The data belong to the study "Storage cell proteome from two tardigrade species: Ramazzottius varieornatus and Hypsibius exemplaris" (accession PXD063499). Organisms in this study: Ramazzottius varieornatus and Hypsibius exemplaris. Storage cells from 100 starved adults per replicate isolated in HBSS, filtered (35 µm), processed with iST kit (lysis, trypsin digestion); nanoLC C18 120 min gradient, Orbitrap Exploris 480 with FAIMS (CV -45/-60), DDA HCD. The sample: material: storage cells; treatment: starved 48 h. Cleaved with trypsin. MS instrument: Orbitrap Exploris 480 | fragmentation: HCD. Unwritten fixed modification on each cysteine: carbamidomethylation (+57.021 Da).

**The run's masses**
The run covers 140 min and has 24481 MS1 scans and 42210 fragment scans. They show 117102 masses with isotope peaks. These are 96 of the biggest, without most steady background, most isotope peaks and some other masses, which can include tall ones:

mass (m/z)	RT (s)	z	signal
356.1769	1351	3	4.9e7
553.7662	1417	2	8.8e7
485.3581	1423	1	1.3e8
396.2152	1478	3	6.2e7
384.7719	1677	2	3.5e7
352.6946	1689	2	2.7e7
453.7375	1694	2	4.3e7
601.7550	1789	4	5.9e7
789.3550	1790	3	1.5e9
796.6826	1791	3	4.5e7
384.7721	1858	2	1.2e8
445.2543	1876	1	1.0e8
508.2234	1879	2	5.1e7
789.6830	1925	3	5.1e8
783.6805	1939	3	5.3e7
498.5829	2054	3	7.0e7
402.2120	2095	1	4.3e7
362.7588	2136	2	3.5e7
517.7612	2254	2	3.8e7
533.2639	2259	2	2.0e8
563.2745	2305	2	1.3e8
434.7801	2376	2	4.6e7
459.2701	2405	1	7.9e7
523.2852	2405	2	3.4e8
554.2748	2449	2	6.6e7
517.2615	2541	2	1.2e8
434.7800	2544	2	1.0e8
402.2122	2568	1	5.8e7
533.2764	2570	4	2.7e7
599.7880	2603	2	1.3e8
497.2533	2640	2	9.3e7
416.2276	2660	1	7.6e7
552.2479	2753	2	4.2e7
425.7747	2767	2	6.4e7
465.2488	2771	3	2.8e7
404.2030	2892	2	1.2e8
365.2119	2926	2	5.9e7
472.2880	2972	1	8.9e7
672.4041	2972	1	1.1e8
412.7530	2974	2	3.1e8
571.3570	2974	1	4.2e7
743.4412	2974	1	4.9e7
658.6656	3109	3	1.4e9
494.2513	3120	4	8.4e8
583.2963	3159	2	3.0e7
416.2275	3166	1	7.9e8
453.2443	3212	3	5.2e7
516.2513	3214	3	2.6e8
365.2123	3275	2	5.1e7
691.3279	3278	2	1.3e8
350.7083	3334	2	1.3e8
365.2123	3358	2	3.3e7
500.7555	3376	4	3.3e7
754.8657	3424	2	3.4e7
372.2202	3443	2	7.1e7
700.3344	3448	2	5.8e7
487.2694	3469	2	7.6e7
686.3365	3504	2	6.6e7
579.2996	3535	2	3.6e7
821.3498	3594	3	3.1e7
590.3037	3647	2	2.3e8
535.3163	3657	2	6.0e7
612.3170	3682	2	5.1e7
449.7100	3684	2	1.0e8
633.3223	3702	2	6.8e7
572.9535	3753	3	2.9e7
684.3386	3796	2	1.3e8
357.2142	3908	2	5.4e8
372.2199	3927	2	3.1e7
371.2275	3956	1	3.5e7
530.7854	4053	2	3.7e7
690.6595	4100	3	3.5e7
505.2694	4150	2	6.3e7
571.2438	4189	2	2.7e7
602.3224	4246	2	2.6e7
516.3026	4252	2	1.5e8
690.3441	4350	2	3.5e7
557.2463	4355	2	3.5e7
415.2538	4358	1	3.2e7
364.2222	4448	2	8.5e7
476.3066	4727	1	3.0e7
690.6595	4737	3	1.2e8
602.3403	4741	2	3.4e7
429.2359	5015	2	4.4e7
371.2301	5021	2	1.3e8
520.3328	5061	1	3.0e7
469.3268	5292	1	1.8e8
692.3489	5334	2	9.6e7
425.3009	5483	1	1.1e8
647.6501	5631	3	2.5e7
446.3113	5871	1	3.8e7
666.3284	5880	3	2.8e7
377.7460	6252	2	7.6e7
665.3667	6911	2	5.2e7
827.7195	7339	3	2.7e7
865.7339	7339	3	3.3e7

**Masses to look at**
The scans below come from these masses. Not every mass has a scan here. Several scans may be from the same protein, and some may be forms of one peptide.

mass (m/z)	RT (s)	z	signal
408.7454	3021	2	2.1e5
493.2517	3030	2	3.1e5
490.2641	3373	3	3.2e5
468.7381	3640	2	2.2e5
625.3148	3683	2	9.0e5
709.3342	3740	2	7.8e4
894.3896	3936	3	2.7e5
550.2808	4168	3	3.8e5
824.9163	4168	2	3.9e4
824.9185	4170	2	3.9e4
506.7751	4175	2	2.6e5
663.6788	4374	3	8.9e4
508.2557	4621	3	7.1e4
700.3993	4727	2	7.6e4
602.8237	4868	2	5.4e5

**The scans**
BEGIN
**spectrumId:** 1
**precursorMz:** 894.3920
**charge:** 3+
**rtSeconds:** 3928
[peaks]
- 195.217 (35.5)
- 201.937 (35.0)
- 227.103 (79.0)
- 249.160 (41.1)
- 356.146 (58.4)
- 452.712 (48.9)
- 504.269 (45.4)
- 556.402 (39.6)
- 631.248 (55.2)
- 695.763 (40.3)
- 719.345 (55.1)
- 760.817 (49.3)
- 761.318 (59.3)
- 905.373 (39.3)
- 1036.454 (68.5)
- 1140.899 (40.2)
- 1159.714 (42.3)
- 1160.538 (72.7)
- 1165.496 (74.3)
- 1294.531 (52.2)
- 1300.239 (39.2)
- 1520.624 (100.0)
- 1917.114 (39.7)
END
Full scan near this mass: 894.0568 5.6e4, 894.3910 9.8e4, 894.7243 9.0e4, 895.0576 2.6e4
Annotation: [(504.27, "y4"), (1036.45, "y9"), (1165.50, "y10 +E"), (1294.53, "y11 +E"), (1520.62, "y13 +PE"), (760.82, "y13^2+"), (719.35, "b8"), (1160.54, "b15"), (249.16, "a2"), (227.10, "internal-PE"), (356.15, "internal-PEE"), (761.32, "y13^2+ isotope")]
Candidates, best first:
- LYAGAGGEAGGAGGAPEEESDDSQKDEL with an M+1 precursor (0.60)
- something else (0.40)
Protein: Endoplasmic reticulum chaperone BIP (BV898_12581, A0A1W0WD78), if the peptide is right

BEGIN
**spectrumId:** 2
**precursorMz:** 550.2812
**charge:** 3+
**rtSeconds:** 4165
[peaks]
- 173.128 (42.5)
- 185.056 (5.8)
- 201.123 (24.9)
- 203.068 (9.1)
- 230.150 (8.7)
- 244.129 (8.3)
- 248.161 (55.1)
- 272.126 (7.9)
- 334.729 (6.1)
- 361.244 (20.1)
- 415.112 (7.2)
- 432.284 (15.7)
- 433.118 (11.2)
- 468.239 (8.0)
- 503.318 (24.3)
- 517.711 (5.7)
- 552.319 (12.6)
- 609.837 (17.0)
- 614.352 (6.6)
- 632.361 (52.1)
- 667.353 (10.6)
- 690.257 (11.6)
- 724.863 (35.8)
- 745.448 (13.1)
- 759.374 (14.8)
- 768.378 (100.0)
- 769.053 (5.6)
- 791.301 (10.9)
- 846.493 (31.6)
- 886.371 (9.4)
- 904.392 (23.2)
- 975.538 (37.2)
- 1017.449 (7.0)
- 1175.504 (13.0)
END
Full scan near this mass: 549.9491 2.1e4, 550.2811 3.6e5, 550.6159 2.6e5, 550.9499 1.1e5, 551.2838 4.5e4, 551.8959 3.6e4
Annotation: [(248.16, "y2 +TK"), (361.24, "y3 +L"), (432.28, "y4 +A"), (503.32, "y5 +A"), (632.36, "y6 +E"), (745.45, "y7 +I"), (846.49, "y8 +T"), (975.54, "y9 +E"), (552.32, "y10^2+ +K"), (609.84, "y11^2+ +D"), (667.35, "y12^2+ +D"), (724.86, "y13^2+ +D"), (768.38, "y14^2+ +S"), (201.12, "b2 +LS"), (904.39, "b8"), (230.15, "y2-18"), (614.35, "y6-18"), (759.37, "y14-18^2+"), (886.37, "b8-18"), (173.13, "a2"), (185.06, "internal-SD-18"), (203.07, "internal-SD"), (244.13, "internal-DK"), (272.13, "internal-EAA"), (433.12, "internal-SDDD")]
Candidates, best first:
- LSDDDKETIEAALTK (0.99)
Protein: Endoplasmic reticulum chaperone BIP (BV898_12581, A0A1W0WD78)

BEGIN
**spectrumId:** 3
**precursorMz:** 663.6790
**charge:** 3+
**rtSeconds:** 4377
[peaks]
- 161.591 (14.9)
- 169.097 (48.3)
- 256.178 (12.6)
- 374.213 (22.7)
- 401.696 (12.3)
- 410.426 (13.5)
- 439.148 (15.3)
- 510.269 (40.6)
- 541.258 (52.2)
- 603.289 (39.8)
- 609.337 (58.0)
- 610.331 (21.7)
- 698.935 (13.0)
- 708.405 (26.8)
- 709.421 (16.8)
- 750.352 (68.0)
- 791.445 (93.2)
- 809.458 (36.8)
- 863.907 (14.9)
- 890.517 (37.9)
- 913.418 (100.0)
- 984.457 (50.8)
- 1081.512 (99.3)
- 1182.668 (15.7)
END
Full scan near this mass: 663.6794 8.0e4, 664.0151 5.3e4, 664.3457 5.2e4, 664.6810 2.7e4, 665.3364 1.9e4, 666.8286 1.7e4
Annotation: [(374.21, "y3 +AQR"), (603.29, "y5 +ND"), (750.35, "y6 +F"), (913.42, "y7 +Y"), (984.46, "y8 +A"), (1081.51, "y9 +P"), (541.26, "y9^2+"), (510.27, "b5"), (609.34, "b6 +V"), (708.41, "b7 +V"), (809.46, "b8 +T"), (791.45, "b8-18"), (890.52, "b9-18"), (169.10, "internal-PA")]
Candidates, best first:
- TVTHAVVTVPAYFNDAQR (0.99)
Protein: Endoplasmic reticulum chaperone BIP (BV898_12581, A0A1W0WD78)

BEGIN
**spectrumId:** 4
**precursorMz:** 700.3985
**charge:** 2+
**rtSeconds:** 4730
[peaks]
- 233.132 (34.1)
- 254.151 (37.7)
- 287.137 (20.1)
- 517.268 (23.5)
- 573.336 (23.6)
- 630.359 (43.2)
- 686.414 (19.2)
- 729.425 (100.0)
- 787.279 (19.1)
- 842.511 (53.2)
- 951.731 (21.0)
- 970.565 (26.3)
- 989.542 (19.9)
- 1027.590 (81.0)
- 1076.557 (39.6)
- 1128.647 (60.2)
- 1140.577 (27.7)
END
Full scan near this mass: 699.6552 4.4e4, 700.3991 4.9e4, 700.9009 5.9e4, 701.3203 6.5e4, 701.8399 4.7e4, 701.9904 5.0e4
Annotation: [(517.27, "y4"), (630.36, "y5 +L"), (729.43, "y6 +V"), (842.51, "y7 +I"), (970.57, "y8 +Q"), (1027.59, "y9 +G"), (1128.65, "y10 +T"), (254.15, "b3-18"), (287.14, "internal-TGQ")]
Candidates, best first:
- ASITGQIVLENVR (0.99)
Protein: glutaryl-CoA dehydrogenase (ETF) (BV898_17819, A0A9X6RMI0)

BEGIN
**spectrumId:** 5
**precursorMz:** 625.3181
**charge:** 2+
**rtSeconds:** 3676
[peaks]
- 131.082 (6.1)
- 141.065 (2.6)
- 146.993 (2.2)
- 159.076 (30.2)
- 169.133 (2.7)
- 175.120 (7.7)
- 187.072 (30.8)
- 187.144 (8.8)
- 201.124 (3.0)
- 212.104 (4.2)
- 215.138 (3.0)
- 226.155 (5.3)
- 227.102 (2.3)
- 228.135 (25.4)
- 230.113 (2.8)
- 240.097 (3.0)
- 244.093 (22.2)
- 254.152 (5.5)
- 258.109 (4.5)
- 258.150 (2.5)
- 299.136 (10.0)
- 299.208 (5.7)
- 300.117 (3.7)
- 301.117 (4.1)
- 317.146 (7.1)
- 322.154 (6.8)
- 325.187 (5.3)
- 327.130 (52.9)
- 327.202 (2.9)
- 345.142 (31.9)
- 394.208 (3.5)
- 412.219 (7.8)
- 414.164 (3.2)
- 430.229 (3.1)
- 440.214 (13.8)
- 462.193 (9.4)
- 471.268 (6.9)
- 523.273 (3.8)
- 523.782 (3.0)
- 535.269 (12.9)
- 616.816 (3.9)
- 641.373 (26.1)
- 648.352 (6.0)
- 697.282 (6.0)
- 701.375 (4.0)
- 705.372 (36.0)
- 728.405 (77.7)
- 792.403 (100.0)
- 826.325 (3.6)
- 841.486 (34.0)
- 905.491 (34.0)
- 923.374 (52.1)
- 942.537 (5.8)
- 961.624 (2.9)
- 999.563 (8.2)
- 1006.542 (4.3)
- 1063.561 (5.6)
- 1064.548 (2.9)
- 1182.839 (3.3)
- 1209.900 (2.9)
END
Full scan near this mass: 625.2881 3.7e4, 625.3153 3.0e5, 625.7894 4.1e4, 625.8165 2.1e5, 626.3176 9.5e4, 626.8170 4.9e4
Annotation: [(175.12, "y1 +R"), (322.15, "y2 +M[Oxidation]"), (535.27, "y4 +NV"), (648.35, "y5 +L"), (705.37, "y6 +G"), (792.40, "y7 +S"), (905.49, "y8 +I"), (1006.54, "y9 +T"), (1063.56, "y10 +G"), (187.07, "b2 +DA"), (244.09, "b3 +G"), (345.14, "b4 +T"), (471.27, "y4-64"), (641.37, "y6-64"), (728.41, "y7-64"), (841.49, "y8-64"), (942.54, "y9-64"), (999.56, "y10-64"), (523.27, "y10-18^2+"), (327.13, "b4-18"), (440.21, "b5-18"), (159.08, "a2"), (317.15, "a4"), (187.14, "internal-TI-28"), (201.12, "internal-IS"), (212.10, "internal-AGT-18"), (215.14, "internal-TI"), (230.11, "internal-AGT")]
Candidates, best first:
- DAGTISGLNVM[Oxidation]R (0.90)
Protein: Endoplasmic reticulum chaperone BIP (BV898_12581, A0A1W0WD78)
Likely co-fragmented peptide: GGLVPEYDRED, 2+, precursor 625.29. Ions: b3 228.14, b4 327.20, y5 697.28, y6 826.33, y7 923.37

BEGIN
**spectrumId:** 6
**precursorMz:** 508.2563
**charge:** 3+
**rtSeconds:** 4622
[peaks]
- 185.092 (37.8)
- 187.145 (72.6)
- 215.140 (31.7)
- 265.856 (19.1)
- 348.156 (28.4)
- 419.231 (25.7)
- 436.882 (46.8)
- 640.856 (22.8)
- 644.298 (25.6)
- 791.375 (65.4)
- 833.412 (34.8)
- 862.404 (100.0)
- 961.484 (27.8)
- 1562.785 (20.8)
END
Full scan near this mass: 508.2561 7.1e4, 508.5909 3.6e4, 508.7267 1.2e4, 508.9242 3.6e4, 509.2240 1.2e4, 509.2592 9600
Annotation: [(644.30, "y6"), (791.38, "y7 +F"), (862.40, "y8 +A"), (961.48, "y9 +V"), (436.88, "y12^3+ +PSY"), (215.14, "b2 +IT"), (187.15, "a2"), (185.09, "internal-PS"), (348.16, "internal-PSY")]
Candidates, best first:
- ITPSYVAFT[Dehydrated]AEGER (0.20)
- ITPSYVAFTAEGE[Dehydrated]R (0.10)
- ITPSYVAFTAE[Dehydrated]GER (0.10)
- something else (0.60)
Protein: Endoplasmic reticulum chaperone BIP (BV898_12581, A0A1W0WD78), if the peptide is right

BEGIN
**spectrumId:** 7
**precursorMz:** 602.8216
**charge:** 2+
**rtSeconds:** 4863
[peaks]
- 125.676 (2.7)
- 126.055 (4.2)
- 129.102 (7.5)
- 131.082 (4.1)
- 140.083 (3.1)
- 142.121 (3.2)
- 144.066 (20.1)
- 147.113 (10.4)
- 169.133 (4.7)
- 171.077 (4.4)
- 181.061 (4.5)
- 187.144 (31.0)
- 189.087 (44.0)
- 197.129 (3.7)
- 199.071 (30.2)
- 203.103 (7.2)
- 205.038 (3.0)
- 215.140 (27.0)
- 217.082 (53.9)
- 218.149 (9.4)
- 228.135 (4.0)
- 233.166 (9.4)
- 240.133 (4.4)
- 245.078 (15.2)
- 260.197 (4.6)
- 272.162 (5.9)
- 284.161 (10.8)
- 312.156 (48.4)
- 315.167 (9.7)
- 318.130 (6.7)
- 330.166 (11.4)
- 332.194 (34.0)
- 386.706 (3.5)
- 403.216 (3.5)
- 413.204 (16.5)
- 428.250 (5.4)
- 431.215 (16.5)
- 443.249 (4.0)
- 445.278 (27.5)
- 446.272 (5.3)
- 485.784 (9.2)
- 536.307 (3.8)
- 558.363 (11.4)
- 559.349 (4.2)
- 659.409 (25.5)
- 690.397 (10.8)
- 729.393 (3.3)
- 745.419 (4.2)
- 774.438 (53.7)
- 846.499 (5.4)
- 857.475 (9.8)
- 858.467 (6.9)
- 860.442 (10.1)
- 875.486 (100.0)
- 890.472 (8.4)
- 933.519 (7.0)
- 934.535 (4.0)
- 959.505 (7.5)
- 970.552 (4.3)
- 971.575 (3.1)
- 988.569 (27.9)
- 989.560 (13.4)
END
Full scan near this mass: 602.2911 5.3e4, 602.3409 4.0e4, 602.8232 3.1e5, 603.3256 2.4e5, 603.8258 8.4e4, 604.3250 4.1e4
Annotation: [(147.11, "y1 +K"), (218.15, "y2 +A"), (332.19, "y3 +N"), (445.28, "y4 +I"), (558.36, "y5 +I"), (659.41, "y6 +T"), (774.44, "y7 +D"), (875.49, "y8 +T"), (988.57, "y9 +L"), (217.08, "b2 +DT"), (330.17, "b3 +L"), (431.22, "b4 +T"), (129.10, "y1-18"), (315.17, "y3-17"), (428.25, "y4-17"), (857.48, "y8-18"), (970.55, "y9-18"), (485.78, "y9-18^2+"), (536.31, "y10-18^2+"), (199.07, "b2-18"), (312.16, "b3-18"), (413.20, "b4-18"), (189.09, "a2"), (187.14, "internal-TL-28"), (197.13, "internal-TL-18"), (215.14, "internal-TL"), (228.14, "internal-IN"), (318.13, "internal-TDT"), (443.25, "internal-DTII")]
Candidates, best first:
- DTLTDTIINAK (0.90)
Protein: Cyanate hydratase (BV898_02798, A0A1W0X7W5)

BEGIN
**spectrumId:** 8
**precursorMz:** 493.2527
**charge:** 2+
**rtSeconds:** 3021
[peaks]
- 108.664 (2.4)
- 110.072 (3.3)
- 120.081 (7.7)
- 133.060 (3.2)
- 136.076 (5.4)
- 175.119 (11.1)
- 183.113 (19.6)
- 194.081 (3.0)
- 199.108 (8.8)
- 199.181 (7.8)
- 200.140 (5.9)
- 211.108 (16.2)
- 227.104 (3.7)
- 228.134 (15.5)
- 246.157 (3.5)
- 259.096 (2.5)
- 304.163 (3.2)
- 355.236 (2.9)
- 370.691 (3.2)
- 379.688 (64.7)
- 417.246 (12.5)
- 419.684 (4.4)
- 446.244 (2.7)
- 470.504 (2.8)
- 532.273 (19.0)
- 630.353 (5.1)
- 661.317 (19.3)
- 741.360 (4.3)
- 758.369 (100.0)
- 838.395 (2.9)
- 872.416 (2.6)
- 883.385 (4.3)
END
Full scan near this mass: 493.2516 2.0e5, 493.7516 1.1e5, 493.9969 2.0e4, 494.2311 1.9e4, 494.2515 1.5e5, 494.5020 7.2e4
Annotation: [(175.12, "y1 +R"), (304.16, "y2 +E"), (417.25, "y3 +I"), (532.27, "y4 +D"), (661.32, "y5 +E"), (758.37, "y6 +P"), (379.69, "y6^2+"), (872.42, "y7 +N"), (228.13, "b2 +LN"), (211.11, "b2-17"), (200.14, "a2"), (199.11, "internal-PE-28"), (227.10, "internal-PE")]
Candidates, best first:
- LNPEDIER (0.99)
Protein: Endoplasmic reticulum chaperone BIP (BV898_12581, A0A1W0WD78)

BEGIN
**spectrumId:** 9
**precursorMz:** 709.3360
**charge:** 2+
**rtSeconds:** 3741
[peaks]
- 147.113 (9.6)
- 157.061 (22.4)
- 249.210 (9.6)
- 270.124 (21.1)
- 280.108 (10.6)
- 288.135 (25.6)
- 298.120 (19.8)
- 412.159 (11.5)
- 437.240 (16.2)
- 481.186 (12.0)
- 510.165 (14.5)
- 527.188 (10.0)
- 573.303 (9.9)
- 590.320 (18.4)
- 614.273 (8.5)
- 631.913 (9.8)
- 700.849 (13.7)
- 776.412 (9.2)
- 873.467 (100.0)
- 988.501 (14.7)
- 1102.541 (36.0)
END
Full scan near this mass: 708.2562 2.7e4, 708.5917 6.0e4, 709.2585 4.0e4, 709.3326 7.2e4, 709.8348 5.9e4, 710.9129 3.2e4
Annotation: [(147.11, "y1 +K"), (590.32, "y5"), (776.41, "y7 +SV"), (873.47, "y8 +P"), (437.24, "y8^2+"), (988.50, "y9 +D"), (1102.54, "y10 +N"), (298.12, "b2-18"), (412.16, "b3-18"), (527.19, "b4-18"), (288.14, "a2")]
Candidates, best first:
- EWNDPSVQSDIK (0.98)
Protein: Endoplasmic reticulum chaperone BIP (BV898_12581, A0A1W0WD78)

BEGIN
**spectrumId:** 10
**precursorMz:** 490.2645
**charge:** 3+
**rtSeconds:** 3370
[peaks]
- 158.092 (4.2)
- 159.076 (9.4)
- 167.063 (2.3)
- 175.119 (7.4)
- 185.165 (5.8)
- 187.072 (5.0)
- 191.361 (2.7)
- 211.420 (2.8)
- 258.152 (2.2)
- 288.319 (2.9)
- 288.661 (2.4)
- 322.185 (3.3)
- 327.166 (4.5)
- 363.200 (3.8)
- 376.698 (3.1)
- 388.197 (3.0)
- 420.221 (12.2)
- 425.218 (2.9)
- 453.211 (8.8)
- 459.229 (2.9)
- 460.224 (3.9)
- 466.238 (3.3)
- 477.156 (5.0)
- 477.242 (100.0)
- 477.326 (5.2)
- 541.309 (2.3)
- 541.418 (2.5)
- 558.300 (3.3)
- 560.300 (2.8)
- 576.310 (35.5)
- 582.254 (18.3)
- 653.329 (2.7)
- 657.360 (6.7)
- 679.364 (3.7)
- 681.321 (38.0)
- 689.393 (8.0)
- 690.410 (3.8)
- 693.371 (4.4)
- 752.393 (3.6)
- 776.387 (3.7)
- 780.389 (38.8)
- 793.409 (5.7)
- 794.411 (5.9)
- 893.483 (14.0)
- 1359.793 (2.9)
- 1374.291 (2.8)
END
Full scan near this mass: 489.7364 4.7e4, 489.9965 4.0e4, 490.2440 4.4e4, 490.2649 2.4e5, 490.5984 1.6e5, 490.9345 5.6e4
Annotation: [(175.12, "y1 +R"), (363.20, "y3 +ST"), (420.22, "y4 +G"), (477.24, "y5 +G"), (576.31, "y6 +V"), (288.66, "y6^2+"), (689.39, "y7 +L"), (453.21, "b4"), (582.25, "b5 +E"), (681.32, "b6 +V"), (780.39, "b7 +V"), (158.09, "y1-17"), (459.23, "y5-18"), (558.30, "y6-18"), (425.22, "a4"), (653.33, "a6"), (752.39, "a7")]
Candidates, best first:
- SDIHEVVLVGGSTR (0.99)
Protein: Endoplasmic reticulum chaperone BIP (BV898_12581, A0A1W0WD78)

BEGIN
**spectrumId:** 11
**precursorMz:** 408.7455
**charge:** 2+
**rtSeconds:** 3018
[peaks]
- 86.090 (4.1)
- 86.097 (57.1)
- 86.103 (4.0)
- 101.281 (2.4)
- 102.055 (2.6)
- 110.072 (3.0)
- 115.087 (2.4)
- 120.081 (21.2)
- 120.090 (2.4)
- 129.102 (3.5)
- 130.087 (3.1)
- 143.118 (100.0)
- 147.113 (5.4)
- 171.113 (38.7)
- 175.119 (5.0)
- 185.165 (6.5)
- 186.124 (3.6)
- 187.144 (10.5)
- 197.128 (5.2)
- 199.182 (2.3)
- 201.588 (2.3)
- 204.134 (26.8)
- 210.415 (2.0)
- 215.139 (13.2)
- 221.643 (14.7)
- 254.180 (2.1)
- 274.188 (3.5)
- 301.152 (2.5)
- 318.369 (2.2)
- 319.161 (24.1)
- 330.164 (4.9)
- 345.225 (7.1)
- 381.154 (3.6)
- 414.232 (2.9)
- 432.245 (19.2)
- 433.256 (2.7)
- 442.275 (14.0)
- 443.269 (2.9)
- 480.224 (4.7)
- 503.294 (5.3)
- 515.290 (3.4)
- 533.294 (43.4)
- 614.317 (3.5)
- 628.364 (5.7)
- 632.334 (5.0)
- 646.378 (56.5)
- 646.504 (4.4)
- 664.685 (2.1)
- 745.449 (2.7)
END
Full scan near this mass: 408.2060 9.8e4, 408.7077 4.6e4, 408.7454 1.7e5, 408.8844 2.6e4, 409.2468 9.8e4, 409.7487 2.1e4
Annotation: [(147.11, "y1 +K"), (204.13, "y2 +G"), (319.16, "y3 +D"), (432.25, "y4 +L"), (533.29, "y5 +T"), (646.38, "y6 +I"), (745.45, "y7 +V"), (171.11, "b2 +AV"), (129.10, "y1-18"), (130.09, "y1-17"), (186.12, "y2-18"), (301.15, "y3-18"), (414.23, "y4-18"), (628.36, "y6-18"), (143.12, "a2"), (187.14, "internal-IT-28"), (197.13, "internal-IT-18"), (215.14, "internal-IT"), (330.16, "internal-TLD"), (86.10, "imm L/I")]
Candidates, best first:
- AVITLDGK (0.99)
Protein: Cyanate hydratase (BV898_02798, A0A1W0X7W5)

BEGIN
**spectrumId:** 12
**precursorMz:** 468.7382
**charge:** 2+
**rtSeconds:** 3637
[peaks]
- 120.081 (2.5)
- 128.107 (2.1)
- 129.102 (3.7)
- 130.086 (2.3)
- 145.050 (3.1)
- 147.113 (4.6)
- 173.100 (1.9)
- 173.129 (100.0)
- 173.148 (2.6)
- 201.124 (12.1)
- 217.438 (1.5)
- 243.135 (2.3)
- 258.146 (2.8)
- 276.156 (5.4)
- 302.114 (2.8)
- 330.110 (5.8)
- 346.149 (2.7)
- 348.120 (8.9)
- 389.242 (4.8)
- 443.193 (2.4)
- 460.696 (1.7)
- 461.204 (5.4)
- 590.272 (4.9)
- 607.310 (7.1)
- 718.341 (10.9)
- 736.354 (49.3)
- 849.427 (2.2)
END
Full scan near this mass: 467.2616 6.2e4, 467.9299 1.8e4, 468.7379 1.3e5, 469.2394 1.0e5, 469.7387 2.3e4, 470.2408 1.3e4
Annotation: [(147.11, "y1 +K"), (276.16, "y2 +E"), (389.24, "y3 +L"), (607.31, "y4 +W[Dioxidation]"), (736.35, "y5 +E"), (201.12, "b2 +SI"), (129.10, "y1-18"), (130.09, "y1-17"), (258.15, "y2-18"), (718.34, "y5-18"), (173.13, "a2"), (243.14, "internal-IE"), (330.11, "internal-EW[Dioxidation]-18"), (348.12, "internal-EW[Dioxidation]"), (443.19, "internal-IEW[Dioxidation]-18"), (461.20, "internal-IEW[Dioxidation]")]
Candidates, best first:
- SIEW[Dioxidation]LEK (0.90)
Protein: Endoplasmic reticulum chaperone BIP (BV898_12581, A0A1W0WD78)

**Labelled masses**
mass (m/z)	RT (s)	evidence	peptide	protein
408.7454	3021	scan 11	AVITLDGK	Cyanate hydratase (A0A1W0X7W5)
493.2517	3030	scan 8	LNPEDIER	Endoplasmic reticulum chaperone BIP (A0A1W0WD78)
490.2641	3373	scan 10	SDIHEVVLVGGSTR	Endoplasmic reticulum chaperone BIP (A0A1W0WD78)
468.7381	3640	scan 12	SIEW[Dioxidation]LEK	Endoplasmic reticulum chaperone BIP (A0A1W0WD78)
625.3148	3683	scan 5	DAGTISGLNVM[Oxidation]R	Endoplasmic reticulum chaperone BIP (A0A1W0WD78)
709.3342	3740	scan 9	EWNDPSVQSDIK	Endoplasmic reticulum chaperone BIP (A0A1W0WD78)
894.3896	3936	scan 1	LYAGAGGEAGGAGGAPEEESDDSQKDEL with an M+1 precursor (uncertain)	Endoplasmic reticulum chaperone BIP (A0A1W0WD78), if the peptide is right
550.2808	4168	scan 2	LSDDDKETIEAALTK	Endoplasmic reticulum chaperone BIP (A0A1W0WD78)
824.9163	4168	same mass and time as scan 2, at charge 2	LSDDDKETIEAALTK	Endoplasmic reticulum chaperone BIP (A0A1W0WD78)
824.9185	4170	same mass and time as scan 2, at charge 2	LSDDDKETIEAALTK	Endoplasmic reticulum chaperone BIP (A0A1W0WD78)
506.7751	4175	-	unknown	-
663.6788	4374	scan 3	TVTHAVVTVPAYFNDAQR	Endoplasmic reticulum chaperone BIP (A0A1W0WD78)
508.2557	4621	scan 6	ITPSYVAFT[Dehydrated]AEGER (only a guess)	Endoplasmic reticulum chaperone BIP (A0A1W0WD78), if the peptide is right
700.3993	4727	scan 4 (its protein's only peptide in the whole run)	ASITGQIVLENVR	glutaryl-CoA dehydrogenase (ETF) (A0A9X6RMI0) (rests on one peptide)
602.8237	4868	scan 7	DTLTDTIINAK	Cyanate hydratase (A0A1W0X7W5)

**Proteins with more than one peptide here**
- Scans 2, 3, 5, 8, 9, 10 and 12: 7 peptides of Endoplasmic reticulum chaperone BIP (BV898_12581, A0A1W0WD78). These scans cover residues 111-122, 172-189, 194-205, 361-374, 540-547 and 593-614 of its 668 residues. Scans 1 and 6 may belong here too.
- Scans 7 and 11: 2 peptides of Cyanate hydratase (BV898_02798, A0A1W0X7W5). These scans cover residues 62-72 and 192-199 of its 206 residues.